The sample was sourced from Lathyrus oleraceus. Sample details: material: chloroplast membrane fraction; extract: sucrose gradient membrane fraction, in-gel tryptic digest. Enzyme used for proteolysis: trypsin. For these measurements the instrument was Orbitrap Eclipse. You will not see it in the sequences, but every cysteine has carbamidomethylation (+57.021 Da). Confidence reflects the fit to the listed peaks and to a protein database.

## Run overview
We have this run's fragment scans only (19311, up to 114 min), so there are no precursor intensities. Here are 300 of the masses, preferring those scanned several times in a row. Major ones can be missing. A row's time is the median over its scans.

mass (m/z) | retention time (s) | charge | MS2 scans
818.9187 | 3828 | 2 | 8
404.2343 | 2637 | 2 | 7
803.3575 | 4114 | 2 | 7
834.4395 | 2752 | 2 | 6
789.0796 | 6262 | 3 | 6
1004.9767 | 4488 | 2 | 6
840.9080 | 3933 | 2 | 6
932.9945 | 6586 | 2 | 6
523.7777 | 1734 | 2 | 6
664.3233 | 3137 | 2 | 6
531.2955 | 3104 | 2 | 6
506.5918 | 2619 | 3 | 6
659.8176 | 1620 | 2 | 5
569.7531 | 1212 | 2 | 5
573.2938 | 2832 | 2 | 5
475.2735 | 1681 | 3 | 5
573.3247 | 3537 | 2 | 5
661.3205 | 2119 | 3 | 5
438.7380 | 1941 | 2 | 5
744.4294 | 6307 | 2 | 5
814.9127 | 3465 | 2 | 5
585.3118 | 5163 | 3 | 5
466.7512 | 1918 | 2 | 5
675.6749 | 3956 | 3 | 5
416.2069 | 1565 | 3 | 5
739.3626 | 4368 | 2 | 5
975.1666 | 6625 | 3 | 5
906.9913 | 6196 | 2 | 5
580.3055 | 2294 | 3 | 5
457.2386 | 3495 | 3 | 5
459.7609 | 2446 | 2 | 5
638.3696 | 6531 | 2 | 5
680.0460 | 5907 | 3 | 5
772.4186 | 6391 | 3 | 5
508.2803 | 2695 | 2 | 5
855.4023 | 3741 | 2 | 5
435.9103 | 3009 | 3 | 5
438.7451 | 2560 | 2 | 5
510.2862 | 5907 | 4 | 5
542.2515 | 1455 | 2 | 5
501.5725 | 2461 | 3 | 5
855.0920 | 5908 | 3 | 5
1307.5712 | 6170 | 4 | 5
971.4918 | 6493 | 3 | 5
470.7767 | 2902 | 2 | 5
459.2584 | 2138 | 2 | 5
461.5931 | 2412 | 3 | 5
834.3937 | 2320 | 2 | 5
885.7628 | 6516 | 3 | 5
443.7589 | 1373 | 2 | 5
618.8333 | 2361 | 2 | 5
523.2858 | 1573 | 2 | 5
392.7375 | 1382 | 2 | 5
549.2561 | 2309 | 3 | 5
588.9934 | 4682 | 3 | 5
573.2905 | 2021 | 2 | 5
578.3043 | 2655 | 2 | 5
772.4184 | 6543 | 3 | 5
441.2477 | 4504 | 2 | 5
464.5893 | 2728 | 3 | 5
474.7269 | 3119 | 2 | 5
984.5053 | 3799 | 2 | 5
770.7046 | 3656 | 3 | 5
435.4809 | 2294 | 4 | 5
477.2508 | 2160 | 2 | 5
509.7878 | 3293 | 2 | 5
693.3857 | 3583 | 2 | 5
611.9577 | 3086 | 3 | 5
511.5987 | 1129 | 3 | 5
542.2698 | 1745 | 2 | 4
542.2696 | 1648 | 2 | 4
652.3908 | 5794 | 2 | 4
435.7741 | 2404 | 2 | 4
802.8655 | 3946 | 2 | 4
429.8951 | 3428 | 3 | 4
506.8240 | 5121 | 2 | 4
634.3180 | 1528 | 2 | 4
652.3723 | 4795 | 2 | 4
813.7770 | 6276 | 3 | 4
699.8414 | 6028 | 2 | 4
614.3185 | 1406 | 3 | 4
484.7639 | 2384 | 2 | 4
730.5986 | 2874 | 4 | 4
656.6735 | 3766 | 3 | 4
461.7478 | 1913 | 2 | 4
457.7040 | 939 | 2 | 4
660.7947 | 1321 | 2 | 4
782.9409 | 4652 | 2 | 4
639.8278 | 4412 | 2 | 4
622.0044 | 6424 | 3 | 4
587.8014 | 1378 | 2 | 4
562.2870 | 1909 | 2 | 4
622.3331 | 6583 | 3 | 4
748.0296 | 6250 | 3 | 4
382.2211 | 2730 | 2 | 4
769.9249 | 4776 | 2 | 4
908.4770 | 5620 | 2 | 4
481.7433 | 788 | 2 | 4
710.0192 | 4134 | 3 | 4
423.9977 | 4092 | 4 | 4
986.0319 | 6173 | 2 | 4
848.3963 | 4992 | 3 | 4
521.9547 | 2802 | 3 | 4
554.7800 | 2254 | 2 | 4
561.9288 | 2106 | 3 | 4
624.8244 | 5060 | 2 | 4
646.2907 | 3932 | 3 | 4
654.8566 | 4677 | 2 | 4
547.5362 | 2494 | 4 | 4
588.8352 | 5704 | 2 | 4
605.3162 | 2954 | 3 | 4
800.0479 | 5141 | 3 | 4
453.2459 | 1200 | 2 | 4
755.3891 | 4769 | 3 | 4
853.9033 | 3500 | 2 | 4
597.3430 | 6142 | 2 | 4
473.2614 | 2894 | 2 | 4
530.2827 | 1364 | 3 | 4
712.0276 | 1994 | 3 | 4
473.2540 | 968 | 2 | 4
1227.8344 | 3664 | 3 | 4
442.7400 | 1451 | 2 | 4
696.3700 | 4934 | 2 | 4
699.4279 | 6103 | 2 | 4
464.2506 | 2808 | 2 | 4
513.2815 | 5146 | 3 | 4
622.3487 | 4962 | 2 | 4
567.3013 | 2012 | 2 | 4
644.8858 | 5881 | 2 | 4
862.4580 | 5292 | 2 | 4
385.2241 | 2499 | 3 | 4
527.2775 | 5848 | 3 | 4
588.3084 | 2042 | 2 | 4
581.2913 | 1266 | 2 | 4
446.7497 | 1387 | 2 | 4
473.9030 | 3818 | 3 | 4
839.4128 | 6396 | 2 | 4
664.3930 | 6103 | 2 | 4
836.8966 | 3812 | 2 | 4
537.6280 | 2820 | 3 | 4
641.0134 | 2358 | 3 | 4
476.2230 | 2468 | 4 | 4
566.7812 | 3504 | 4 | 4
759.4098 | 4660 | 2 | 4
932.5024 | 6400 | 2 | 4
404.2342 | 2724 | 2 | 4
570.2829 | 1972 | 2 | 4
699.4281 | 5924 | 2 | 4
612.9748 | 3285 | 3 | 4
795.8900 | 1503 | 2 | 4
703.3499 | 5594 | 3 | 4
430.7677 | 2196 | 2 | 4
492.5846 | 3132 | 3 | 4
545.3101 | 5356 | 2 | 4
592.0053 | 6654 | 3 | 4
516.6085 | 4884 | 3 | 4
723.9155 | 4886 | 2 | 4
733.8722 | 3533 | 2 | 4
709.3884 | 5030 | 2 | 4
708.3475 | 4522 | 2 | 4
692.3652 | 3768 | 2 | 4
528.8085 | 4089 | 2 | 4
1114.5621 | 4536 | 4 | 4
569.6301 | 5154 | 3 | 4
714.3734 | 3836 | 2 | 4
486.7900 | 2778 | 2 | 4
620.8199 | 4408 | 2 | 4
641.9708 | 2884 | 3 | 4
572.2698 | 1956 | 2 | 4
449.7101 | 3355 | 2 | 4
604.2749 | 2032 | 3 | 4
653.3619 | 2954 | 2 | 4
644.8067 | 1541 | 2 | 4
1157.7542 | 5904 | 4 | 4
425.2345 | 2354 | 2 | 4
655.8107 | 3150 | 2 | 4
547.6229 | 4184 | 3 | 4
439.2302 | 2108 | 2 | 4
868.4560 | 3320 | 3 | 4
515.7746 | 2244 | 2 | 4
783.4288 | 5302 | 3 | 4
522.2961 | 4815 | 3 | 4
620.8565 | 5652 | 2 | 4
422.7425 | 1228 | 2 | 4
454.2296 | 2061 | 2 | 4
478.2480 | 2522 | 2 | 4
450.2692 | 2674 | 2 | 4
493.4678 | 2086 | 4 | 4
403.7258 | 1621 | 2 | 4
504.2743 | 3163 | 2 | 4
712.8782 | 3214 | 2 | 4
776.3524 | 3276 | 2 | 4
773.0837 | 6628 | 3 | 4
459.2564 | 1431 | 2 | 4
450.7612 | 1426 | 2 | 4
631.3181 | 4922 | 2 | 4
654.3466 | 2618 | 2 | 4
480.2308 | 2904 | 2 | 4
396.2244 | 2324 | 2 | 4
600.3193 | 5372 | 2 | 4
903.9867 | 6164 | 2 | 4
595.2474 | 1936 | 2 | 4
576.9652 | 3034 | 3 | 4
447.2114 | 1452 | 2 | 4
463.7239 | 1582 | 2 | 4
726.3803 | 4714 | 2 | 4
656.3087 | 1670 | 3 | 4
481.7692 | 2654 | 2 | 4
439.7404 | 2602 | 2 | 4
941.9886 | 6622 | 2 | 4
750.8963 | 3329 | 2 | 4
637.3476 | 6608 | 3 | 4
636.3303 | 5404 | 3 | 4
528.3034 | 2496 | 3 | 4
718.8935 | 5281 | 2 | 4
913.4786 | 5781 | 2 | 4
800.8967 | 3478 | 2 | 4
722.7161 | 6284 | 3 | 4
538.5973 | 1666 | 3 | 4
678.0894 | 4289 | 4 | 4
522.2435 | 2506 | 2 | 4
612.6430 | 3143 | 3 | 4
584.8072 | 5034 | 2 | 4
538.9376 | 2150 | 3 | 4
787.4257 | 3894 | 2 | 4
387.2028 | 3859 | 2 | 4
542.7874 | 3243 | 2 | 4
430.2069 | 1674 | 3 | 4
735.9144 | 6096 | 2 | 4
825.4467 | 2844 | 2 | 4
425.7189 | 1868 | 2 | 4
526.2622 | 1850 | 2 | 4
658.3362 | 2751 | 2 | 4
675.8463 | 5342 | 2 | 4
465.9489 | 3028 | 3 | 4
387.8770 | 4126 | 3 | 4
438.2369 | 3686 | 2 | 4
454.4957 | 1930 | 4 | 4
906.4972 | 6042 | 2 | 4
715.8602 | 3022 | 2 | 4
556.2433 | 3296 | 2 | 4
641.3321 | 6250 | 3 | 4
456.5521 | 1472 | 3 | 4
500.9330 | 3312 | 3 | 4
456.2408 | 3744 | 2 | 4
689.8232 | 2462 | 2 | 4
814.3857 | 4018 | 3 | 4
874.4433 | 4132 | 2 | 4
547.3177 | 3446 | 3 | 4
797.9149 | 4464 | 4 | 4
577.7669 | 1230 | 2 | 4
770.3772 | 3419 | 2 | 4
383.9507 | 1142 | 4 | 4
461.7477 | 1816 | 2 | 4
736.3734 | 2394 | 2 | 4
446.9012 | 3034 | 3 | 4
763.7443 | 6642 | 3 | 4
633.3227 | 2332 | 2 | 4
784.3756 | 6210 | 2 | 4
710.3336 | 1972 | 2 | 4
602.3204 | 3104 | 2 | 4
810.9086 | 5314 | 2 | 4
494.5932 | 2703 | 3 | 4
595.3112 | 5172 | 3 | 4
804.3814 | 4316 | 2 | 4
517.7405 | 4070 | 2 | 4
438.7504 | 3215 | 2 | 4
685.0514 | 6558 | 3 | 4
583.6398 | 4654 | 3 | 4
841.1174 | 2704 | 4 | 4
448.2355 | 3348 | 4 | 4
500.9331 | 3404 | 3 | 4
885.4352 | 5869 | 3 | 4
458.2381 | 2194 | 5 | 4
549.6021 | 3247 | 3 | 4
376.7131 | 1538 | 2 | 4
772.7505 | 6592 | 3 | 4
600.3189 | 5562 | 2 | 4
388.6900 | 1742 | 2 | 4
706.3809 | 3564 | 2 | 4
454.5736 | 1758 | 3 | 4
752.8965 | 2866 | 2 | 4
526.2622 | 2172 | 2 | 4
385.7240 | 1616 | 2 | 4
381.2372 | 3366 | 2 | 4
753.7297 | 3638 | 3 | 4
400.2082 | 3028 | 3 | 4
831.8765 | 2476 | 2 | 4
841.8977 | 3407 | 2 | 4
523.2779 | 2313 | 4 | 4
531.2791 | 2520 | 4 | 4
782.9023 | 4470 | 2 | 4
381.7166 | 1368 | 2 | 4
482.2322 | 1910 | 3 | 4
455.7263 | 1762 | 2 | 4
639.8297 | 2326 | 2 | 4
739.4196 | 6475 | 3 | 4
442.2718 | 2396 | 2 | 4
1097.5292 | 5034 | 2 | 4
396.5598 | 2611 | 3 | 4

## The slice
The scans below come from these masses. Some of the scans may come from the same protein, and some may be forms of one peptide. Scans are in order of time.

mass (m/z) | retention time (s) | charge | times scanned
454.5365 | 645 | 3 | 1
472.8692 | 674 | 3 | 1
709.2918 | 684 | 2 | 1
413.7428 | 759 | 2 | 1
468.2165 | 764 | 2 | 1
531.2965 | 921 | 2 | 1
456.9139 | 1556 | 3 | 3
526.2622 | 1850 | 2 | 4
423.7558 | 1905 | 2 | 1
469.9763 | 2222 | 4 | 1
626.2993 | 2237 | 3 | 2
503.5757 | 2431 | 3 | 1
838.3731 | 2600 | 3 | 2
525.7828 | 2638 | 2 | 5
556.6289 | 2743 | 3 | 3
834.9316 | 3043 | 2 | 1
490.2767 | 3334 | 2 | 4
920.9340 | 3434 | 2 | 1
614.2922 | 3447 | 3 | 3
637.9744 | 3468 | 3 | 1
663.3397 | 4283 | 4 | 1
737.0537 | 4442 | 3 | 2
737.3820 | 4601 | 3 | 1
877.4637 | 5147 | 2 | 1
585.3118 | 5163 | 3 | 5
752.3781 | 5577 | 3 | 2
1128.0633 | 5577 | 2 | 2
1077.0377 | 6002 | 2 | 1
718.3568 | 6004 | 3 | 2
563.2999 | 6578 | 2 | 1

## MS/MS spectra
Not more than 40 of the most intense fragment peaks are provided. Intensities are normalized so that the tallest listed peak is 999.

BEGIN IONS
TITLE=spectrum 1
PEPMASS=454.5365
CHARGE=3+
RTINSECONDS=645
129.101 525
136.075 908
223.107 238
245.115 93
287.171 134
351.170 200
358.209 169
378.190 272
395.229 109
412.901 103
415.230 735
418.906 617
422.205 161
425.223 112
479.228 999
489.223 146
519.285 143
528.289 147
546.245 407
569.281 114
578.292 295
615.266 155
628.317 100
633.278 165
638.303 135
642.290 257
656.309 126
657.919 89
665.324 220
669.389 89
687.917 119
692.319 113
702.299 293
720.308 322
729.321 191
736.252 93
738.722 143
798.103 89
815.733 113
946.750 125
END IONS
Possible peptides:
1. RM(ox)GQGSSYGAGM(ox)K | 0.99
From: Protein TOC75, chloroplastic (TOC75, Q43715)
Annotation:
m/z 129.101: y1-H2O
m/z 136.075: imm. Y
m/z 245.115: b4^2
m/z 287.171: y3-CH4SO
m/z 351.170: y3
m/z 358.209: y4-CH4SO
m/z 415.230: y5-CH4SO
m/z 422.205: y4
m/z 425.223: b4-CH4SO
m/z 479.228: y5
m/z 489.223: b4
m/z 546.245: b5
m/z 569.281: b6-CH4SO
m/z 578.292: y6-CH4SO
m/z 615.266: b6-H2O
m/z 633.278: b6
m/z 642.290: y6
m/z 656.309: b7-CH4SO
m/z 665.324: y7-CH4SO
m/z 702.299: b7-H2O
m/z 720.308: b7
m/z 729.321: y7

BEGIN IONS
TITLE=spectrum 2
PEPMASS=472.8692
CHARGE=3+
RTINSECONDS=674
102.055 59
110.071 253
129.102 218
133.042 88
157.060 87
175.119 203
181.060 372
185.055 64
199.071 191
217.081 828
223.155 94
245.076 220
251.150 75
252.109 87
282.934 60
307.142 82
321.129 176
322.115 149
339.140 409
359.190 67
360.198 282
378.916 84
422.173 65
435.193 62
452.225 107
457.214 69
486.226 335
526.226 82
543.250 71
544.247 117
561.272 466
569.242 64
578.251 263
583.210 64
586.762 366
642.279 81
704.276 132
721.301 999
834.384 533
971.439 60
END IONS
Possible peptides:
1. DESNHICSNGQR | 0.99
From: Protein TOC75, chloroplastic (TOC75, Q43715)
Annotation:
m/z 102.055: imm. E
m/z 110.071: imm. H
m/z 133.042: imm. C(cam)
m/z 175.119: y1
m/z 217.081: a2
m/z 223.155: int(HI-CO)
m/z 245.076: b2
m/z 251.150: int(HI)
m/z 252.109: int(NH)
m/z 321.129: int(SNH-H2O)
m/z 339.140: int(SNH)
m/z 360.198: y3
m/z 452.225: int(SNHI)
m/z 457.214: y4-NH3
m/z 486.226: y8^2
m/z 543.250: y9^2
m/z 544.247: y5-NH3
m/z 561.272: y5
m/z 578.251: y10-NH3^2
m/z 583.210: b5
m/z 586.762: y10^2
m/z 642.279: y11-H2O^2
m/z 704.276: y6-NH3
m/z 721.301: y6
m/z 834.384: y7
m/z 971.439: y8

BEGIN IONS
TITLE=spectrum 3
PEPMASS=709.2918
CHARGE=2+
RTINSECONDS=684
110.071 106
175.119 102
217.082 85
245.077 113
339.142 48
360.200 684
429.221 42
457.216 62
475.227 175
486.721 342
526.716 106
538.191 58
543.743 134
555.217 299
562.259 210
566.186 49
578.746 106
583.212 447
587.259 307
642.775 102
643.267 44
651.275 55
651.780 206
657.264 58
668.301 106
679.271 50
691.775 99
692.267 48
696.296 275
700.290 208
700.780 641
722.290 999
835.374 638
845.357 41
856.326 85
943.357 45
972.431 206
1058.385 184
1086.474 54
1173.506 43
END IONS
Against scan 2, the neutral mass is about 0.98 Da heavier. Recurring here: scan 2's b2, b5, y1 and y3. Moved by the same mass, divided by the ion's charge: scan 2's y5 to 562.259, y6 to 722.290, y7 to 835.374, y8 to 972.431, y8^2 to 486.721.
Possible peptides:
1. DESNHICSN(deam)GQR | 0.99
From: Protein TOC75, chloroplastic (TOC75, Q43715)
Annotation:
m/z 110.071: imm. H
m/z 175.119: y1
m/z 217.082: a2
m/z 245.077: b2
m/z 339.142: int(SNH)
m/z 360.200: y3
m/z 457.216: y4-H2O
m/z 475.227: y4
m/z 486.721: y8^2
m/z 543.743: y9^2
m/z 555.217: a5
m/z 562.259: y5
m/z 566.186: b5-NH3
m/z 578.746: y10-NH3^2
m/z 583.212: b5
m/z 587.259: y10^2
m/z 642.775: y11-H2O^2
m/z 643.267: y11-NH3^2
m/z 651.780: y11^2
m/z 668.301: a6
m/z 679.271: b6-NH3
m/z 696.296: b6
m/z 700.290: p-H2O^2
m/z 700.780: p-NH3^2
m/z 722.290: y6
m/z 835.374: y7
m/z 856.326: b7
m/z 943.357: b8
m/z 972.431: y8
m/z 1058.385: b9
m/z 1086.474: y9
m/z 1173.506: y10

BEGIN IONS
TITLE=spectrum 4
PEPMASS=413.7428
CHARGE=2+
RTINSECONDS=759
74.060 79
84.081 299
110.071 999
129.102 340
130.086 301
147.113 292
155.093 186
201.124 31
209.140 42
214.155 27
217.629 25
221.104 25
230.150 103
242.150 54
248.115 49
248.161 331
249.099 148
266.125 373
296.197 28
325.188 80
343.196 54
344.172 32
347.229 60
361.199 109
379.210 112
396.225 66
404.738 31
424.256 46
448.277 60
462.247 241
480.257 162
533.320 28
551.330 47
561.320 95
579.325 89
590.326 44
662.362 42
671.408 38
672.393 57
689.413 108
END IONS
Possible peptides:
1. HQLTVTK | 0.99
From: Protein TOC75, chloroplastic (TOC75, Q43715)
Annotation:
m/z 74.060: imm. T
m/z 84.081: imm. K-NH3
m/z 110.071: imm. H
m/z 129.102: y1-H2O
m/z 130.086: y1-NH3
m/z 147.113: y1
m/z 201.124: int(TV)
m/z 214.155: int(QL-CO)
m/z 230.150: y2-H2O
m/z 242.150: int(QL)
m/z 248.115: b2-H2O
m/z 248.161: y2
m/z 249.099: b2-NH3
m/z 266.125: b2
m/z 325.188: int(QLT-H2O)
m/z 343.196: int(QLT)
m/z 347.229: y3
m/z 361.199: b3-H2O
m/z 379.210: b3
m/z 404.738: p-H2O^2
m/z 448.277: y4
m/z 462.247: b4-H2O
m/z 480.257: b4
m/z 551.330: a5
m/z 561.320: b5-H2O
m/z 579.325: b5
m/z 662.362: b6-H2O
m/z 671.408: y6-H2O
m/z 672.393: y6-NH3
m/z 689.413: y6

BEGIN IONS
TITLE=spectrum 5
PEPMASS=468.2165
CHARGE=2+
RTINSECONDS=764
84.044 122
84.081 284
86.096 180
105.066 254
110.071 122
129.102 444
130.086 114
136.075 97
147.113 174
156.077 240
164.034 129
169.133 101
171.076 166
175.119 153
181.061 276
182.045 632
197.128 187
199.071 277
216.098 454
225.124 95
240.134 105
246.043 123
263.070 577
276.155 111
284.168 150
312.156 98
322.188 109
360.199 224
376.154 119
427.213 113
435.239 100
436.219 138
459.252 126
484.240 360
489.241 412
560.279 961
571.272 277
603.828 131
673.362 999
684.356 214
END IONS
Possible peptides:
1. DM(ox)LAEQGR | 0.99
From: Protein TOC75, chloroplastic (TOC75, Q43715)
Annotation:
m/z 84.044: imm. E-H2O
m/z 86.096: imm. L/I
m/z 175.119: y1
m/z 199.071: b2-CH4SO
m/z 263.070: b2
m/z 312.156: b3-CH4SO
m/z 360.199: y3
m/z 376.154: b3
m/z 436.219: p-CH4SO^2
m/z 489.241: y4
m/z 560.279: y5
m/z 673.362: y6

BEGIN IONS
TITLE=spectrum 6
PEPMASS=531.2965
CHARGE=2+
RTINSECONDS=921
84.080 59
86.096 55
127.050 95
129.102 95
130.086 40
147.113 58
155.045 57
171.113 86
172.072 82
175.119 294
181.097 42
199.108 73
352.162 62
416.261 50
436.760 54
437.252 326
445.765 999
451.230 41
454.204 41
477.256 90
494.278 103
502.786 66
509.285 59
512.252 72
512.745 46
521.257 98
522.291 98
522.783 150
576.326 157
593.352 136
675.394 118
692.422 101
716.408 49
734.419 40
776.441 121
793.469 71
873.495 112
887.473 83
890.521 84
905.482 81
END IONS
Possible peptides:
1. GNPTVVYRR | 0.99
From: Protein TOC75, chloroplastic (TOC75, Q43715)
Annotation:
m/z 155.045: b2-NH3
m/z 171.113: int(PT-CO)
m/z 172.072: b2
m/z 175.119: y1
m/z 181.097: int(PT-H2O)
m/z 199.108: int(PT)
m/z 352.162: b4-H2O
m/z 436.760: y7-H2O^2
m/z 437.252: y7-NH3^2
m/z 445.765: y7^2
m/z 451.230: b5-H2O
m/z 477.256: y3-NH3
m/z 494.278: y3
m/z 502.786: y8^2
m/z 522.291: p-H2O^2
m/z 522.783: p-NH3^2
m/z 576.326: y4-NH3
m/z 593.352: y4
m/z 675.394: y5-NH3
m/z 692.422: y5
m/z 716.408: int(PTVVYR)
m/z 776.441: y6-NH3
m/z 793.469: y6
m/z 873.495: y7-NH3
m/z 887.473: b8
m/z 890.521: y7

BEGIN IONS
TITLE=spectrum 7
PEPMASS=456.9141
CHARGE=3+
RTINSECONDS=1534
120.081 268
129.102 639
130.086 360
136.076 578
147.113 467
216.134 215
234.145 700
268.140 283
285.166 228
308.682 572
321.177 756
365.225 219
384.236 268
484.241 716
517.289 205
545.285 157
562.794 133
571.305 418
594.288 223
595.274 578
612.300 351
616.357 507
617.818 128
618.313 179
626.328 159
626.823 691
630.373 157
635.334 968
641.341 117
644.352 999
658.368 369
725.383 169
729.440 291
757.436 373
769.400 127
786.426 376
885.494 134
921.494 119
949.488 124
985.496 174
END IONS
Possible peptides:
1. VQRPYLQYSSK | 0.99
From: Uncharacterized protein (KIW84_050580, A0A9D4WIW2)
Annotation:
m/z 129.102: y1-H2O
m/z 130.086: y1-NH3
m/z 136.076: imm. Y
m/z 147.113: y1
m/z 216.134: y2-H2O
m/z 234.145: y2
m/z 285.166: int(QR)
m/z 321.177: y3
m/z 384.236: b3
m/z 484.241: y4
m/z 545.285: int(QRPY)
m/z 562.794: y9-NH3^2
m/z 571.305: y9^2
m/z 594.288: y5-H2O
m/z 595.274: y5-NH3
m/z 612.300: y5
m/z 616.357: a5
m/z 626.328: y10-H2O^2
m/z 626.823: y10-NH3^2
m/z 635.334: y10^2
m/z 644.352: b5
m/z 725.383: y6
m/z 729.440: a6
m/z 757.436: b6
m/z 885.494: b7
m/z 985.496: y8

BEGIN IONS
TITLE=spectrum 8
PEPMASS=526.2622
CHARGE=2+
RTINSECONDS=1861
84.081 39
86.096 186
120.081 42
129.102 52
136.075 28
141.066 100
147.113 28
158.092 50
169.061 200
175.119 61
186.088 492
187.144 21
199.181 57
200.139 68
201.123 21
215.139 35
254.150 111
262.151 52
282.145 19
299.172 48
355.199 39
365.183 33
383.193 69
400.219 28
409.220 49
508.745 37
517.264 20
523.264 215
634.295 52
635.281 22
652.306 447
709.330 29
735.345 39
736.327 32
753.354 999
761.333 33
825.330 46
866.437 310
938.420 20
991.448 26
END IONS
Possible peptides:
1. ANITENFSR | 0.99
From: Protein TOC75, chloroplastic (TOC75, Q43715)
Annotation:
m/z 86.096: imm. L/I
m/z 120.081: imm. F
m/z 158.092: a2
m/z 169.061: b2-NH3
m/z 175.119: y1
m/z 186.088: b2
m/z 187.144: int(IT-CO)
m/z 215.139: int(IT)
m/z 262.151: y2
m/z 282.145: b3-NH3
m/z 299.172: b3
m/z 383.193: b4-NH3
m/z 400.219: b4
m/z 409.220: y3
m/z 523.264: y4
m/z 634.295: y5-H2O
m/z 635.281: y5-NH3
m/z 652.306: y5
m/z 735.345: y6-H2O
m/z 736.327: y6-NH3
m/z 753.354: y6
m/z 866.437: y7

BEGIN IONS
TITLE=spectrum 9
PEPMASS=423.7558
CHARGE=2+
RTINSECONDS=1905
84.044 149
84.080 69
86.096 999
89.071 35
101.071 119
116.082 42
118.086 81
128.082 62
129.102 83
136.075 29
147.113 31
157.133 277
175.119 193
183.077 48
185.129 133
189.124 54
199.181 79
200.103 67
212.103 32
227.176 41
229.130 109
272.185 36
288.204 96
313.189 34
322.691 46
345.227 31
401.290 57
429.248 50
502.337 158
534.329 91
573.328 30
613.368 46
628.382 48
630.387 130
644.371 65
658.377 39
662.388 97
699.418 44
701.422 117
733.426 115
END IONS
Possible peptides:
1. GSVTTLLR | 0.30
2. TQLAKASK | 0.20
Another sequence also explains some of the peaks.
Annotation for the leading candidate:
m/z 86.096: imm. L/I
m/z 175.119: y1
m/z 288.204: y2
m/z 401.290: y3
m/z 502.337: y4

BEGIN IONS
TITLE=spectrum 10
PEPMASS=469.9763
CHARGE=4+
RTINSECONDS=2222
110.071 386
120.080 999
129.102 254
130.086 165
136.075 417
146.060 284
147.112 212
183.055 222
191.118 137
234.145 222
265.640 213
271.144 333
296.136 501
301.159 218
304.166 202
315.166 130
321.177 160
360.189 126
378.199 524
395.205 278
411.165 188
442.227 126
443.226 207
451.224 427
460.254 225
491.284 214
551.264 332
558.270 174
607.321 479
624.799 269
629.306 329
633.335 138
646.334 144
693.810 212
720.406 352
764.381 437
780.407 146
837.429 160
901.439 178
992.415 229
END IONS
Possible peptides:
1. GTHVYAFAEHGTDLGSSK | 0.99
From: Protein TOC75, chloroplastic (TOC75, Q43715)
Annotation:
m/z 110.071: imm. H
m/z 120.080: imm. F
m/z 129.102: y1-H2O
m/z 130.086: y1-NH3
m/z 136.075: imm. Y
m/z 147.112: y1
m/z 234.145: y2
m/z 296.136: b3
m/z 321.177: y3
m/z 360.189: y4-H2O
m/z 378.199: y4
m/z 395.205: b4
m/z 411.165: int(HGTD)
m/z 451.224: y9^2
m/z 491.284: y5
m/z 551.264: y11^2
m/z 558.270: b5
m/z 624.799: y12^2
m/z 629.306: b6
m/z 693.810: b13^2
m/z 764.381: y8
m/z 901.439: y9

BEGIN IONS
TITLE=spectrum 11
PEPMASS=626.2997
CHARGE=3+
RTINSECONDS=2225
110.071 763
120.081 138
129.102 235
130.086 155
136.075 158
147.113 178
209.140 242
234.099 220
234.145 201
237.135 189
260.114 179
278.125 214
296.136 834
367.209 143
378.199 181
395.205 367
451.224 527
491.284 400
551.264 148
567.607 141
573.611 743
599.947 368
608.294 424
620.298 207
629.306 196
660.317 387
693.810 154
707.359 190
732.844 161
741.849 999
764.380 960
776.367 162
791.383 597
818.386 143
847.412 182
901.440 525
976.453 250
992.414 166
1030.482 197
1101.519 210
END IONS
The same neutral mass as scan 10, in a different charge state and at about the same time. Recurring here: scan 10's y1, y2, y4, y5, y8, y9, y9^2 and y11^2.
Possible peptides:
1. GTHVYAFAEHGTDLGSSK | 0.99
From: Protein TOC75, chloroplastic (TOC75, Q43715)
Annotation:
m/z 110.071: imm. H
m/z 120.081: imm. F
m/z 129.102: y1-H2O
m/z 130.086: y1-NH3
m/z 136.075: imm. Y
m/z 147.113: y1
m/z 209.140: int(HV-CO)
m/z 234.145: y2
m/z 237.135: int(HV)
m/z 278.125: b3-H2O
m/z 296.136: b3
m/z 367.209: a4
m/z 378.199: y4
m/z 395.205: b4
m/z 451.224: y9^2
m/z 491.284: y5
m/z 551.264: y11^2
m/z 573.611: y16^3
m/z 620.298: p-H2O^3
m/z 629.306: b6
m/z 660.317: y13^2
m/z 693.810: b13^2
m/z 707.359: y7
m/z 732.844: y14-H2O^2
m/z 741.849: y14^2
m/z 764.380: y8
m/z 776.367: b7
m/z 791.383: y15^2
m/z 847.412: b8
m/z 901.440: y9
m/z 976.453: b9
m/z 1030.482: y10
m/z 1101.519: y11

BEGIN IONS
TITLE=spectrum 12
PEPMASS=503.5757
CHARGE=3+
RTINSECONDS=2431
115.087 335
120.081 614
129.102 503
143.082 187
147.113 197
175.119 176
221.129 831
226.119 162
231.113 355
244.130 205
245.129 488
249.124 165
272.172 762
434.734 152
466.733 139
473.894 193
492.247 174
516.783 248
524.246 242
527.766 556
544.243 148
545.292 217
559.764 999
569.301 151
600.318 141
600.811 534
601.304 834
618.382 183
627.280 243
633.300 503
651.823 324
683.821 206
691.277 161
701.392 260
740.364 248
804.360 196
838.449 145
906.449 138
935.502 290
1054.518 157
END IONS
Possible peptides:
1. AATFADKLM(ox)YSM(ox)K | 0.99
From: Uncharacterized protein (KIW84_050580, A0A9D4WIW2)
Annotation:
m/z 115.087: a2
m/z 120.081: imm. F
m/z 129.102: y1-H2O
m/z 143.082: b2
m/z 147.113: y1
m/z 226.119: b3-H2O
m/z 244.130: b3
m/z 434.734: y7-CH4SO^2
m/z 466.733: y7^2
m/z 492.247: y8-CH4SO^2
m/z 524.246: y8^2
m/z 527.766: y9-CH4SO^2
m/z 544.243: y4
m/z 559.764: y9^2
m/z 601.304: y10-CH4SO^2
m/z 627.280: y5-CH4SO
m/z 633.300: y10^2
m/z 651.823: y11-CH4SO^2
m/z 683.821: y11^2
m/z 691.277: y5
m/z 740.364: y6-CH4SO
m/z 804.360: y6
m/z 1054.518: y9-CH4SO

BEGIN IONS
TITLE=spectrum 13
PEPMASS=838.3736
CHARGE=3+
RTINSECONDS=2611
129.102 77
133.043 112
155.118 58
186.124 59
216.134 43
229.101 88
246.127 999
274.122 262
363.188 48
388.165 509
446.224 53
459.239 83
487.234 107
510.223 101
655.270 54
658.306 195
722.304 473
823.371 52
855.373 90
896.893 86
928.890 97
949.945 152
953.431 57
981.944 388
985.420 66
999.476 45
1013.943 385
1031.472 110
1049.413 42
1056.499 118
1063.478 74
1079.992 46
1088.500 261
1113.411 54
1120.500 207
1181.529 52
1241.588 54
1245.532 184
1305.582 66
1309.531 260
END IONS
Possible peptides:
1. CINVGLM(ox)GQSKPVEM(diox)DPDMSEK | 0.25
2. CINVGLM(ox)GQSKPVEMDPDM(diox)SEK | 0.15
Same sequence; the site is what is uncertain.
From: Protein TOC75, chloroplastic (TOC75, Q43715), if the peptide is right
Annotation for the leading candidate:
m/z 129.102: y1-H2O
m/z 133.043: a1
m/z 216.134: int(SK)
m/z 246.127: a2
m/z 274.122: b2
m/z 363.188: y3
m/z 388.165: b3
m/z 459.239: a4
m/z 487.234: b4
m/z 655.270: y11^2
m/z 855.373: y15^2
m/z 896.893: y16-CH4SO^2
m/z 928.890: y16^2
m/z 981.944: y18-CH4SO^2
m/z 1013.943: y18^2
m/z 1031.472: y19-CH4SO^2
m/z 1063.478: y19^2
m/z 1088.500: y20-CH4SO^2
m/z 1113.411: y9
m/z 1120.500: y20^2
m/z 1309.531: y11

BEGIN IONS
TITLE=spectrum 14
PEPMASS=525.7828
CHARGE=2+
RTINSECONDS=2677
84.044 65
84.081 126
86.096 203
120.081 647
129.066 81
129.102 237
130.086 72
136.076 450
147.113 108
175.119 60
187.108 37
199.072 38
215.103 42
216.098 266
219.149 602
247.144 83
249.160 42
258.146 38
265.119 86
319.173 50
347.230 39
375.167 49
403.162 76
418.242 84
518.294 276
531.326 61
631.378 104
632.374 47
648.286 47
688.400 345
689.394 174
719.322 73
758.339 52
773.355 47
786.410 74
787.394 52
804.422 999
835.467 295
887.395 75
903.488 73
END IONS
Possible peptides:
1. FVN(deam)GTIVGSR | 0.99
From: Protein TOC75, chloroplastic (TOC75, Q43715)
Annotation:
m/z 86.096: imm. L/I
m/z 120.081: imm. F
m/z 175.119: y1
m/z 187.108: int(VN(deam)-CO)
m/z 215.103: int(VN(deam))
m/z 219.149: a2
m/z 247.144: b2
m/z 319.173: y3
m/z 418.242: y4
m/z 531.326: y5
m/z 632.374: y6
m/z 689.394: y7
m/z 786.410: y8-H2O
m/z 787.394: y8-NH3
m/z 804.422: y8
m/z 903.488: y9

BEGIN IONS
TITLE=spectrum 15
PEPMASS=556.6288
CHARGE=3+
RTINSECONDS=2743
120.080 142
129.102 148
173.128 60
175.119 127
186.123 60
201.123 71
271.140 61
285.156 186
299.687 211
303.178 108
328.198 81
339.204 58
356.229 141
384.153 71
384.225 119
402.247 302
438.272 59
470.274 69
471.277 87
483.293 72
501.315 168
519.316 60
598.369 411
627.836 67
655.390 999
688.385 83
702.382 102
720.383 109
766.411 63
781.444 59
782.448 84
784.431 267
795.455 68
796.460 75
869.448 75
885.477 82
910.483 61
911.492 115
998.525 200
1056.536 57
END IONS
Possible peptides:
1. LGNVVEGNTEGPVVQR | 0.99
From: Protein TOC75, chloroplastic (TOC75, Q43715)
Annotation:
m/z 175.119: y1
m/z 271.140: int(GNV)
m/z 285.156: b3
m/z 299.687: y5^2
m/z 303.178: y2
m/z 328.198: y6^2
m/z 356.229: a4
m/z 384.225: b4
m/z 402.247: y3
m/z 483.293: b5
m/z 501.315: y4
m/z 598.369: y5
m/z 655.390: y6
m/z 784.431: y7
m/z 885.477: y8
m/z 1056.536: y10

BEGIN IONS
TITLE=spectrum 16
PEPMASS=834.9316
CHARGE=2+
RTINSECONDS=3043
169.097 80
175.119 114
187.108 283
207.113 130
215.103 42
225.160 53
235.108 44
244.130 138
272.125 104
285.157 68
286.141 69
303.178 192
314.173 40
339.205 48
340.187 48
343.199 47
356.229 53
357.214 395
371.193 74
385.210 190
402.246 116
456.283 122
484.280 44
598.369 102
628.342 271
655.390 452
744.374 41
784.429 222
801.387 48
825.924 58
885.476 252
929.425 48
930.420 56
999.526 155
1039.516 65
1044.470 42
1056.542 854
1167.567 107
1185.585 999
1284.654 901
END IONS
Relative to scan 15, this peptide measures about 0.98 Da heavier. Shared peaks include that scan's y1, y2, y3, y5, y6, y7, y8 and y10. Shifted by that mass: that scan's b3 to 286.141, b4 to 385.210, b5 to 484.280.
Possible peptides:
1. LGN(deam)VVEGNTEGPVVQR | 0.95
From: Protein TOC75, chloroplastic (TOC75, Q43715)
Annotation:
m/z 175.119: y1
m/z 187.108: int(N(deam)V-CO)
m/z 215.103: int(N(deam)V)
m/z 272.125: int(GN(deam)V)
m/z 286.141: b3
m/z 303.178: y2
m/z 314.173: int(N(deam)VV)
m/z 357.214: a4
m/z 371.193: int(GN(deam)VV)
m/z 385.210: b4
m/z 402.246: y3
m/z 456.283: a5
m/z 484.280: b5
m/z 598.369: y5
m/z 655.390: y6
m/z 784.429: y7
m/z 825.924: p-H2O^2
m/z 885.476: y8
m/z 999.526: y9
m/z 1039.516: y10-NH3
m/z 1056.542: y10
m/z 1167.567: y11-H2O
m/z 1185.585: y11
m/z 1284.654: y12

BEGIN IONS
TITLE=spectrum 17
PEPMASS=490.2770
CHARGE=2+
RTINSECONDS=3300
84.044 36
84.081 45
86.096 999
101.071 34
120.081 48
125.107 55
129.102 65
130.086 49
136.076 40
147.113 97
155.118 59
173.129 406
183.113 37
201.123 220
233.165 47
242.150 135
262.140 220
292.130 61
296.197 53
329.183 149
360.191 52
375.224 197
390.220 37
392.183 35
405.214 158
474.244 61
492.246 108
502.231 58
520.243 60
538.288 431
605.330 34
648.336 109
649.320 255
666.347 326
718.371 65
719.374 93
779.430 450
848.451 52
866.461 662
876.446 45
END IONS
Possible peptides:
1. LSIQYLDK | 0.99
From: Protein TOC75, chloroplastic (TOC75, Q43715)
Annotation:
m/z 84.044: imm. Q-NH3
m/z 84.081: imm. K-NH3
m/z 86.096: imm. L/I
m/z 101.071: imm. Q
m/z 129.102: y1-H2O
m/z 130.086: y1-NH3
m/z 136.076: imm. Y
m/z 147.113: y1
m/z 173.129: a2
m/z 183.113: b2-H2O
m/z 201.123: b2
m/z 242.150: int(IQ)
m/z 262.140: y2
m/z 292.130: int(QY)
m/z 296.197: b3-H2O
m/z 329.183: int(SIQ)
m/z 375.224: y3
m/z 390.220: y6^2
m/z 392.183: int(YLD)
m/z 405.214: int(IQY)
m/z 492.246: int(SIQY)
m/z 520.243: int(QYLD)
m/z 538.288: y4
m/z 605.330: b5
m/z 648.336: y5-H2O
m/z 649.320: y5-NH3
m/z 666.347: y5
m/z 779.430: y6
m/z 848.451: y7-H2O
m/z 866.461: y7

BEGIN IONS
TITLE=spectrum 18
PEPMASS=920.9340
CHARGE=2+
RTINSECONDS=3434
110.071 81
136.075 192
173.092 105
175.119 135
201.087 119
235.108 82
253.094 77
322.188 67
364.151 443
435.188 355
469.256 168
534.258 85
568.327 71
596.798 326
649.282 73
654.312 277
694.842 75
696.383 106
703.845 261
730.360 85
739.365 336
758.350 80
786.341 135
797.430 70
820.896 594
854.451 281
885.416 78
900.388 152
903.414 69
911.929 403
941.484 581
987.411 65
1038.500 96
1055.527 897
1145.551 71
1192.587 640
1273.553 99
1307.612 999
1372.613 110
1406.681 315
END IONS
Possible peptides:
1. AEYAVDHNSGTGAVFFR | 0.99
From: Protein TOC75, chloroplastic (TOC75, Q43715)
Annotation:
m/z 110.071: imm. H
m/z 136.075: imm. Y
m/z 173.092: a2
m/z 175.119: y1
m/z 201.087: b2
m/z 235.108: int(YA)
m/z 253.094: int(DH)
m/z 322.188: y2
m/z 364.151: b3
m/z 435.188: b4
m/z 469.256: y3
m/z 534.258: b5
m/z 568.327: y4
m/z 596.798: y11^2
m/z 649.282: b6
m/z 654.312: y12^2
m/z 694.842: y13-H2O^2
m/z 696.383: y6
m/z 703.845: y13^2
m/z 730.360: y14-H2O^2
m/z 739.365: y14^2
m/z 758.350: a7
m/z 786.341: b7
m/z 797.430: y7
m/z 820.896: y15^2
m/z 854.451: y8
m/z 885.416: y16^2
m/z 900.388: b8
m/z 911.929: p-H2O^2
m/z 941.484: y9
m/z 987.411: b9
m/z 1038.500: y10-NH3
m/z 1055.527: y10
m/z 1192.587: y11
m/z 1273.553: b13
m/z 1307.612: y12
m/z 1372.613: b14
m/z 1406.681: y13

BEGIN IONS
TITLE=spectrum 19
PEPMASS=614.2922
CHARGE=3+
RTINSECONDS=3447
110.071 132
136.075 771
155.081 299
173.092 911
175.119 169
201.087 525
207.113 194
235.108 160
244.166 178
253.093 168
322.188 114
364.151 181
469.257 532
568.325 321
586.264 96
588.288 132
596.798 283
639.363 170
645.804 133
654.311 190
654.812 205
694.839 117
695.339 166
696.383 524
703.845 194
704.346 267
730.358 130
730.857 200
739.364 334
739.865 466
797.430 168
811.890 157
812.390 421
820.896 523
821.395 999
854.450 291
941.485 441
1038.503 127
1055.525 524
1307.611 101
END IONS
Same neutral mass as scan 18, at another charge and at about the same time. Shared peaks include scan 18's y9, y10, y11^2, y12, y12^2, y13^2, y14^2 and y15^2.
Possible peptides:
1. AEYAVDHNSGTGAVFFR | 0.99
From: Protein TOC75, chloroplastic (TOC75, Q43715)
Annotation:
m/z 110.071: imm. H
m/z 136.075: imm. Y
m/z 173.092: a2
m/z 175.119: y1
m/z 201.087: b2
m/z 207.113: int(YA-CO)
m/z 235.108: int(YA)
m/z 253.093: int(DH)
m/z 322.188: y2
m/z 364.151: b3
m/z 469.257: y3
m/z 568.325: y4
m/z 588.288: y11-NH3^2
m/z 596.798: y11^2
m/z 639.363: y5
m/z 654.311: y12^2
m/z 654.812: y12^2 iso1
m/z 694.839: y13-H2O^2
m/z 695.339: y13-H2O^2 iso1
m/z 696.383: y6
m/z 703.845: y13^2
m/z 704.346: y13^2 iso1
m/z 730.358: y14-H2O^2
m/z 730.857: y14-NH3^2
m/z 739.364: y14^2
m/z 739.865: y14^2 iso1
m/z 797.430: y7
m/z 811.890: y15-H2O^2
m/z 812.390: y15-NH3^2
m/z 820.896: y15^2
m/z 821.395: y15^2 iso1
m/z 854.450: y8
m/z 941.485: y9
m/z 1038.503: y10-NH3
m/z 1055.525: y10
m/z 1307.611: y12

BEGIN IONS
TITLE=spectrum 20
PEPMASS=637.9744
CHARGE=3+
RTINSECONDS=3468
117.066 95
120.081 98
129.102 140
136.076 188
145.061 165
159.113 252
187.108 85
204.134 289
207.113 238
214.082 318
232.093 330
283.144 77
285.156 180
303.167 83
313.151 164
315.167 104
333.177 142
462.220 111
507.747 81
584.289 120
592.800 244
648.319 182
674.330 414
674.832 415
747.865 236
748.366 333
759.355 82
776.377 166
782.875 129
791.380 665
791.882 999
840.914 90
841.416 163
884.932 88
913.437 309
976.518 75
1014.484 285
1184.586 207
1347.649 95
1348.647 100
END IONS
Possible peptides:
1. SGSVSFYGLTHQSVEEGK | 0.99
From: Uncharacterized protein (KIW84_050580, A0A9D4WIW2)
Annotation:
m/z 117.066: a2
m/z 120.081: imm. F
m/z 129.102: y1-H2O
m/z 136.076: imm. Y
m/z 145.061: b2
m/z 187.108: y2-NH3
m/z 204.134: y2
m/z 214.082: b3-H2O
m/z 232.093: b3
m/z 313.151: b4-H2O
m/z 315.167: y3-H2O
m/z 333.177: y3
m/z 462.220: y4
m/z 507.747: y9^2
m/z 584.289: y11-NH3^2
m/z 592.800: y11^2
m/z 648.319: y6
m/z 674.330: y12^2
m/z 674.832: y12^2 iso1
m/z 747.865: y13^2
m/z 748.366: y13^2 iso1
m/z 759.355: y7-NH3
m/z 776.377: y7
m/z 791.380: y14^2
m/z 791.882: y14^2 iso1
m/z 840.914: y15^2
m/z 841.416: y15^2 iso1
m/z 913.437: y8
m/z 1014.484: y9
m/z 1184.586: y11
m/z 1347.649: y12
m/z 1348.647: y12 iso1

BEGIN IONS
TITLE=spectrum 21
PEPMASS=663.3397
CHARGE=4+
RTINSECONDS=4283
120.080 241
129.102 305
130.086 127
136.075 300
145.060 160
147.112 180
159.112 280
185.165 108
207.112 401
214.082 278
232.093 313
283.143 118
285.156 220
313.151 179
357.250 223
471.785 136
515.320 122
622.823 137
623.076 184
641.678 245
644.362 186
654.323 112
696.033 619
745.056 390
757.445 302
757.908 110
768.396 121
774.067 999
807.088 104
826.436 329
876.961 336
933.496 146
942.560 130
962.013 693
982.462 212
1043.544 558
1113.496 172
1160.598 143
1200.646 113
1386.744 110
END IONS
Compared with scan 20, this peptide measures about 738.43 Da heavier. Recurring here: scan 20's b2 and b3. Moved by the same mass, divided by the ion's charge: that scan's y2 to 942.560 (y9 here), y4 to 1200.646 (y11 here), y6 to 1386.744 (y13 here), y9^2 to 876.961 (y16^2 here), y11^2 to 962.013 (y18^2 here).
Possible peptides:
1. SGSVSFYGLTHQSVEEGKLESAPIK | 0.99
From: Uncharacterized protein (KIW84_050580, A0A9D4WIW2)
Annotation:
m/z 120.080: imm. F
m/z 129.102: y1-H2O
m/z 130.086: y1-NH3
m/z 136.075: imm. Y
m/z 145.060: b2
m/z 147.112: y1
m/z 214.082: b3-H2O
m/z 232.093: b3
m/z 313.151: b4-H2O
m/z 357.250: y3
m/z 471.785: y9^2
m/z 515.320: y5
m/z 641.678: y18^3
m/z 644.362: y6
m/z 696.033: y19^3
m/z 745.056: y20^3
m/z 757.445: y7
m/z 757.908: y14^2
m/z 774.067: y21^3
m/z 807.088: y22^3
m/z 826.436: y15^2
m/z 876.961: y16^2
m/z 933.496: y17^2
m/z 942.560: y9
m/z 962.013: y18^2
m/z 1043.544: y19^2
m/z 1160.598: y21^2
m/z 1200.646: y11
m/z 1386.744: y13

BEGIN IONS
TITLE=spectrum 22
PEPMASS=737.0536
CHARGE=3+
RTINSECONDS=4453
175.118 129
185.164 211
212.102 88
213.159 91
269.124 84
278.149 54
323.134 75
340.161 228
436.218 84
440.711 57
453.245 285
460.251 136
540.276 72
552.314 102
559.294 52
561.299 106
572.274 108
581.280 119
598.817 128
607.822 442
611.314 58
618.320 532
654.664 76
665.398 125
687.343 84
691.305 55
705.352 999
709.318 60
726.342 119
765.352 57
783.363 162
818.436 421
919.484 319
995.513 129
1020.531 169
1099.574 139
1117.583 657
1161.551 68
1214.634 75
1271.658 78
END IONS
Possible peptides:
1. VLPNGAISADGPPTTLSGTGIDR | 0.99
From: Protein TOC75, chloroplastic (TOC75, Q43715)
Annotation:
m/z 175.118: y1
m/z 185.164: a2
m/z 212.102: int(PN)
m/z 213.159: b2
m/z 269.124: int(PNG)
m/z 340.161: int(PNGA)
m/z 453.245: int(PNGAI)
m/z 460.251: y4
m/z 540.276: int(PNGAIS)
m/z 552.314: b6
m/z 559.294: y11^2
m/z 561.299: y5
m/z 598.817: y12-H2O^2
m/z 607.822: y12^2
m/z 618.320: y6
m/z 665.398: b7
m/z 687.343: y7-H2O
m/z 705.352: y7
m/z 818.436: y8
m/z 919.484: y9
m/z 995.513: b11
m/z 1020.531: y10
m/z 1099.574: y11-H2O
m/z 1117.583: y11
m/z 1214.634: y12
m/z 1271.658: y13

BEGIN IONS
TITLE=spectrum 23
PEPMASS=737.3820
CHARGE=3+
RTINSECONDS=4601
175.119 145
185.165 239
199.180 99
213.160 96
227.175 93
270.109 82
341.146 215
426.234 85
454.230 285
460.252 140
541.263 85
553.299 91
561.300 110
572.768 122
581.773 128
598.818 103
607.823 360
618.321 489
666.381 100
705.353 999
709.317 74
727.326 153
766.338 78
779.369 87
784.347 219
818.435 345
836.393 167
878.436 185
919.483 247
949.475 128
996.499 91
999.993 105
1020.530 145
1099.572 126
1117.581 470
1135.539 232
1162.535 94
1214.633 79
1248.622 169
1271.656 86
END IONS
Against scan 22, this peptide measures about 0.99 Da heavier. Shared peaks include scan 22's y7, y8, y9, y10, y11, y12, y12^2 and y13. Shifted by that mass: scan 22's b6 to 553.299, b7 to 666.381, b11 to 996.499.
Possible peptides:
1. VLPN(deam)GAISADGPPTTLSGTGIDR | 0.95
From: Protein TOC75, chloroplastic (TOC75, Q43715)
Annotation:
m/z 175.119: y1
m/z 185.165: a2
m/z 213.160: b2
m/z 270.109: int(PN(deam)G)
m/z 341.146: int(PN(deam)GA)
m/z 454.230: int(PN(deam)GAI)
m/z 460.252: y4
m/z 541.263: int(PN(deam)GAIS)
m/z 553.299: b6
m/z 561.300: y5
m/z 598.818: y12-H2O^2
m/z 607.823: y12^2
m/z 618.321: y6
m/z 666.381: b7
m/z 705.353: y7
m/z 818.435: y8
m/z 919.483: y9
m/z 996.499: b11
m/z 1020.530: y10
m/z 1099.572: y11-H2O
m/z 1117.581: y11
m/z 1214.633: y12
m/z 1271.656: y13

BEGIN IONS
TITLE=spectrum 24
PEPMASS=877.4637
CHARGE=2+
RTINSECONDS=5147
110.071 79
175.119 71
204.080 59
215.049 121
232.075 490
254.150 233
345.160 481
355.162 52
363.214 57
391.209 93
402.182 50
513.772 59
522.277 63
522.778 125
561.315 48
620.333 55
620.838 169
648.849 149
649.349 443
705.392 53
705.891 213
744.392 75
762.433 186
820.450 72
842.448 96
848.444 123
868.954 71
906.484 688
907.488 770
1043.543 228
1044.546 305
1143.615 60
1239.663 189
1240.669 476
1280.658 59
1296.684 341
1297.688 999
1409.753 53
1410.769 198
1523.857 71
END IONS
Possible peptides:
1. ACLIGPVHPTFWLSR | 0.99
From: MPBQ/MBSQ family SAM-binding methyltransferase profile domain-containing protein (KIW84_061622, A0A9D4W4Q2)
Annotation:
m/z 110.071: imm. H
m/z 175.119: y1
m/z 204.080: a2
m/z 232.075: b2
m/z 254.150: int(GPV)
m/z 345.160: b3
m/z 391.209: int(GPVH)
m/z 522.277: y8^2
m/z 561.315: y4
m/z 620.333: y10^2
m/z 648.849: y11^2
m/z 705.392: y12^2
m/z 820.450: a8
m/z 848.444: b8
m/z 868.954: p-NH3^2
m/z 906.484: y7
m/z 907.488: y7 iso1
m/z 1043.543: y8
m/z 1239.663: y10
m/z 1296.684: y11

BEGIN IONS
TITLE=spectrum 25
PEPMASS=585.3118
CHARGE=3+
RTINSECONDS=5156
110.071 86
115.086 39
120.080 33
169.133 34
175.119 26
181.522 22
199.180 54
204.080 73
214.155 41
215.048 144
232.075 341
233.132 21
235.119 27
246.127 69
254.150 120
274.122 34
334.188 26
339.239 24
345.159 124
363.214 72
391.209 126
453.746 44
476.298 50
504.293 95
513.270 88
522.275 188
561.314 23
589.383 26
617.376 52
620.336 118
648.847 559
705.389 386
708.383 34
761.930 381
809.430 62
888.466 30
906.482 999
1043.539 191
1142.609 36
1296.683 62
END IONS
Same neutral mass as scan 24, in a different charge state and at about the same time. The peaks in common include scan 24's y4, y7, y8, y8^2, y10^2, y11, y11^2 and y12^2.
Possible peptides:
1. ACLIGPVHPTFWLSR | 0.99
From: MPBQ/MBSQ family SAM-binding methyltransferase profile domain-containing protein (KIW84_061622, A0A9D4W4Q2)
Annotation:
m/z 110.071: imm. H
m/z 120.080: imm. F
m/z 175.119: y1
m/z 204.080: a2
m/z 232.075: b2
m/z 235.119: int(HP)
m/z 246.127: int(CL-CO)
m/z 254.150: int(GPV)
m/z 274.122: int(CL)
m/z 334.188: int(PVH)
m/z 345.159: b3
m/z 391.209: int(GPVH)
m/z 453.746: y7^2
m/z 513.270: y8-H2O^2
m/z 522.275: y8^2
m/z 561.314: y4
m/z 620.336: y10^2
m/z 648.847: y11^2
m/z 705.389: y12^2
m/z 708.383: y5
m/z 761.930: y13^2
m/z 809.430: y6
m/z 888.466: y7-H2O
m/z 906.482: y7
m/z 1043.539: y8
m/z 1142.609: y9
m/z 1296.683: y11

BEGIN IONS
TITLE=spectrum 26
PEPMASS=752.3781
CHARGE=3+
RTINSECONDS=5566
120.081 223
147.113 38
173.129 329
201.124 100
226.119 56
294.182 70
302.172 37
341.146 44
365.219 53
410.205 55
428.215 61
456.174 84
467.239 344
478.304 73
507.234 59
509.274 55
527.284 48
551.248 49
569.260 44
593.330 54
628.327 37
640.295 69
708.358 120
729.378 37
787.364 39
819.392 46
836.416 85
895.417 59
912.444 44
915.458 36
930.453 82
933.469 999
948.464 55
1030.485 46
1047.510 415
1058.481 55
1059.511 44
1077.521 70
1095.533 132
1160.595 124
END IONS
Possible peptides:
1. SLTGSVTTSNFLNPQDDLAFK | 0.99
From: Protein TOC75, chloroplastic (TOC75, Q43715)
Annotation:
m/z 120.081: imm. F
m/z 147.113: y1
m/z 173.129: a2
m/z 201.124: b2
m/z 226.119: int(PQ)
m/z 294.182: y2
m/z 302.172: b3
m/z 341.146: int(PQD)
m/z 365.219: y3
m/z 428.215: b5-H2O
m/z 456.174: int(PQDD)
m/z 467.239: y8^2
m/z 478.304: y4
m/z 527.284: b6-H2O
m/z 569.260: int(PQDDL)
m/z 593.330: y5
m/z 628.327: b7-H2O
m/z 640.295: int(PQDDLA)
m/z 708.358: y6
m/z 729.378: b8-H2O
m/z 819.392: y7-NH3
m/z 836.416: y7
m/z 915.458: y8-H2O
m/z 930.453: b10-H2O
m/z 933.469: y8
m/z 948.464: b10
m/z 1030.485: y9-NH3
m/z 1047.510: y9
m/z 1077.521: b11-H2O
m/z 1095.533: b11
m/z 1160.595: y10

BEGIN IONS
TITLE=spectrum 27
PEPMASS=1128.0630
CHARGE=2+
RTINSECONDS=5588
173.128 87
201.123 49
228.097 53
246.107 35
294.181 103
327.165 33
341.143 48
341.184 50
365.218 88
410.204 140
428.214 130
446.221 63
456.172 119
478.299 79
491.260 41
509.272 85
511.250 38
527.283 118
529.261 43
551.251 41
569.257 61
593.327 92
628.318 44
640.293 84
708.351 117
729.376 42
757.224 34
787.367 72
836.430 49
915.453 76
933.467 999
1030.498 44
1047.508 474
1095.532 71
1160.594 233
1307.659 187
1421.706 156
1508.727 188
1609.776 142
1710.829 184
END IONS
The same neutral mass as scan 26, in a different charge state and at about the same time. Shared peaks include scan 26's y2, y3, y4, y5, y6, y8, y9 and y10.
Possible peptides:
1. SLTGSVTTSNFLNPQDDLAFK | 0.99
From: Protein TOC75, chloroplastic (TOC75, Q43715)
Annotation:
m/z 173.128: a2
m/z 201.123: b2
m/z 228.097: int(TGS-H2O)
m/z 246.107: int(TGS)
m/z 294.181: y2
m/z 341.143: int(PQD)
m/z 341.184: b4-H2O
m/z 365.218: y3
m/z 428.214: b5-H2O
m/z 446.221: b5
m/z 456.172: int(PQDD)
m/z 478.299: y4
m/z 527.283: b6-H2O
m/z 569.257: int(PQDDL)
m/z 593.327: y5
m/z 640.293: int(PQDDLA)
m/z 708.351: y6
m/z 729.376: b8-H2O
m/z 915.453: y8-H2O
m/z 933.467: y8
m/z 1047.508: y9
m/z 1095.532: b11
m/z 1160.594: y10
m/z 1307.659: y11
m/z 1421.706: y12
m/z 1508.727: y13
m/z 1609.776: y14
m/z 1710.829: y15

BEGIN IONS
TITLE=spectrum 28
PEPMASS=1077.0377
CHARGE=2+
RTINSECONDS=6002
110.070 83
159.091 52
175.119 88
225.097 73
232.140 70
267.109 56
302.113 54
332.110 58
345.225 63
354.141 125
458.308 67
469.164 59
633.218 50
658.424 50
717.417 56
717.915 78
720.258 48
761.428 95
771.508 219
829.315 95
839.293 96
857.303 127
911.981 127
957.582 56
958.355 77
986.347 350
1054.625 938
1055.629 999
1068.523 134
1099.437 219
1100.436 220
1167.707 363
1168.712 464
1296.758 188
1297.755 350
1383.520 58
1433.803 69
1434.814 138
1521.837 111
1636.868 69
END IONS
Possible peptides:
1. SEDWDSHELPADITVLLGR | 0.90
From: Protein TOC75, chloroplastic (TOC75, Q43715)
Annotation:
m/z 110.070: imm. H
m/z 159.091: imm. W
m/z 175.119: y1
m/z 225.097: int(SH)
m/z 232.140: y2
m/z 267.109: int(HE)
m/z 302.113: int(DW)
m/z 332.110: b3
m/z 345.225: y3
m/z 354.141: int(SHE)
m/z 458.308: y4
m/z 469.164: int(DSHE)
m/z 633.218: b5
m/z 658.424: y6
m/z 717.417: y13^2
m/z 717.915: y13^2 iso1
m/z 771.508: y7
m/z 829.315: a7
m/z 839.293: b7-H2O
m/z 857.303: b7
m/z 957.582: y9
m/z 958.355: a8
m/z 986.347: b8
m/z 1054.625: y10
m/z 1055.629: y10 iso1
m/z 1068.523: p-NH3^2
m/z 1099.437: b9
m/z 1100.436: b9 iso1
m/z 1167.707: y11
m/z 1168.712: y11 iso1
m/z 1296.758: y12
m/z 1433.803: y13

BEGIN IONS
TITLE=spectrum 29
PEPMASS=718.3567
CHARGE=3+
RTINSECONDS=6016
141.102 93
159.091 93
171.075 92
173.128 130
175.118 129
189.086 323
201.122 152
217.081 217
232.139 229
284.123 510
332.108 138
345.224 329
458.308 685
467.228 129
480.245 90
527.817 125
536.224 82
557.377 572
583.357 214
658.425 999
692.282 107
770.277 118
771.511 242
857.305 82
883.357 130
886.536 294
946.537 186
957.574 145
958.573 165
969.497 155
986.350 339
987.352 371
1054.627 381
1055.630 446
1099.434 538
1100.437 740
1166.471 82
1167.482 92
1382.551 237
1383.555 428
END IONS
The same neutral mass as scan 28, in a different charge state and at about the same time. Recurring here: that scan's y1, y2, y3, y4, y6, y7, y9 and y10.
Possible peptides:
1. SEDWDSHELPADITVLLGR | 0.99
From: Protein TOC75, chloroplastic (TOC75, Q43715)
Annotation:
m/z 159.091: imm. W
m/z 173.128: int(TV-CO)
m/z 175.118: y1
m/z 189.086: a2
m/z 201.122: int(TV)
m/z 217.081: b2
m/z 232.139: y2
m/z 284.123: int(PAD)
m/z 332.108: b3
m/z 345.224: y3
m/z 458.308: y4
m/z 467.228: int(SHEL)
m/z 527.817: y10^2
m/z 557.377: y5
m/z 658.425: y6
m/z 771.511: y7
m/z 857.305: b7
m/z 886.536: y8
m/z 957.574: y9
m/z 958.573: y9 iso1
m/z 986.350: b8
m/z 987.352: b8 iso1
m/z 1054.627: y10
m/z 1055.630: y10 iso1
m/z 1099.434: b9
m/z 1382.551: b12

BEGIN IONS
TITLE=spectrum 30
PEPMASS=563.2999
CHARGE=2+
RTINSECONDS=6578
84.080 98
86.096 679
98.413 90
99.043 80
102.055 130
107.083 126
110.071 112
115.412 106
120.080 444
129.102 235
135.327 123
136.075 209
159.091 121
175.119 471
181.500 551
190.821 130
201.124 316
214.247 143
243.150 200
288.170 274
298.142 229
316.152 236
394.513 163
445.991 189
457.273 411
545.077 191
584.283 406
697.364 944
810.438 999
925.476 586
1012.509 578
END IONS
Possible peptides:
1. ISDILFFDR | 0.99
From: Protein TOC75, chloroplastic (TOC75, Q43715)
Annotation:
m/z 86.096: imm. L/I
m/z 120.080: imm. F
m/z 175.119: y1
m/z 201.124: b2
m/z 298.142: b3-H2O
m/z 316.152: b3
m/z 584.283: y4
m/z 697.364: y5
m/z 810.438: y6
m/z 925.476: y7
m/z 1012.509: y8

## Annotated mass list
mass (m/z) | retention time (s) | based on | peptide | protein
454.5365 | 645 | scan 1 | RM(ox)GQGSSYGAGM(ox)K | TOC75
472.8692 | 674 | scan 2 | DESNHICSNGQR | TOC75
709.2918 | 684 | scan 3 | DESNHICSN(deam)GQR | TOC75
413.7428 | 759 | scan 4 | HQLTVTK | TOC75
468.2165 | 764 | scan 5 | DM(ox)LAEQGR | TOC75
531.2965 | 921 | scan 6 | GNPTVVYRR | TOC75
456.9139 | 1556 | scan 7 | VQRPYLQYSSK | Uncharacterized protein (A0A9D4WIW2)
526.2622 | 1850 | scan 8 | ANITENFSR | TOC75
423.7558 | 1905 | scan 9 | GSVTTLLR (only a guess) | -
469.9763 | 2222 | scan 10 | GTHVYAFAEHGTDLGSSK | TOC75
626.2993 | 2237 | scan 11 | GTHVYAFAEHGTDLGSSK | TOC75
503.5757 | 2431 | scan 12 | AATFADKLM(ox)YSM(ox)K | Uncharacterized protein (A0A9D4WIW2)
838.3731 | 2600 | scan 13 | CINVGLM(ox)GQSKPVEM(diox)DPDMSEK (only a guess) | TOC75, if the peptide is right
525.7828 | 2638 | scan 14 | FVN(deam)GTIVGSR | TOC75
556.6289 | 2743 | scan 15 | LGNVVEGNTEGPVVQR | TOC75
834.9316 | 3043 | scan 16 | LGN(deam)VVEGNTEGPVVQR | TOC75
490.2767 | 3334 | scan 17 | LSIQYLDK | TOC75
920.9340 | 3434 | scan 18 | AEYAVDHNSGTGAVFFR | TOC75
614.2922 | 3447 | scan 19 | AEYAVDHNSGTGAVFFR | TOC75
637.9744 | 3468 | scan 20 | SGSVSFYGLTHQSVEEGK | Uncharacterized protein (A0A9D4WIW2)
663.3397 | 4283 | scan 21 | SGSVSFYGLTHQSVEEGKLESAPIK | Uncharacterized protein (A0A9D4WIW2)
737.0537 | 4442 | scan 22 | VLPNGAISADGPPTTLSGTGIDR | TOC75
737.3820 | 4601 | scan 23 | VLPN(deam)GAISADGPPTTLSGTGIDR | TOC75
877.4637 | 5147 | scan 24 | ACLIGPVHPTFWLSR | MPBQ/MBSQ family SAM-binding methyltransferase profile domain-containing protein (A0A9D4W4Q2)
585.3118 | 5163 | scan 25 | ACLIGPVHPTFWLSR | MPBQ/MBSQ family SAM-binding methyltransferase profile domain-containing protein (A0A9D4W4Q2)
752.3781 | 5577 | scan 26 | SLTGSVTTSNFLNPQDDLAFK | TOC75
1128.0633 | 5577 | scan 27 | SLTGSVTTSNFLNPQDDLAFK | TOC75
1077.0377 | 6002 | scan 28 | SEDWDSHELPADITVLLGR | TOC75
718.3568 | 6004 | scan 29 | SEDWDSHELPADITVLLGR | TOC75
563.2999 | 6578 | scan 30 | ISDILFFDR | TOC75

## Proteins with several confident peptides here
- Scans 1, 2, 3, 4, 5, 6, 8, 10, 11, 14, 15, 16, 17, 18, 19, 22, 23, 26, 27, 28, 29 and 30: 15 peptides of Protein TOC75, chloroplastic (TOC75, Q43715). These scans cover residues 136-154, 163-171, 303-310, 360-383, 484-504, 558-566, 583-617, 632-641, 662-668, 741-758, 762-782 and 788-804 of its 809 residues. Scan 13 may belong here too.
- Scans 7, 12, 20 and 21: 4 peptides of Uncharacterized protein (KIW84_050580, A0A9D4WIW2). These scans cover residues 106-130, 196-206 and 294-306 of its 356 residues.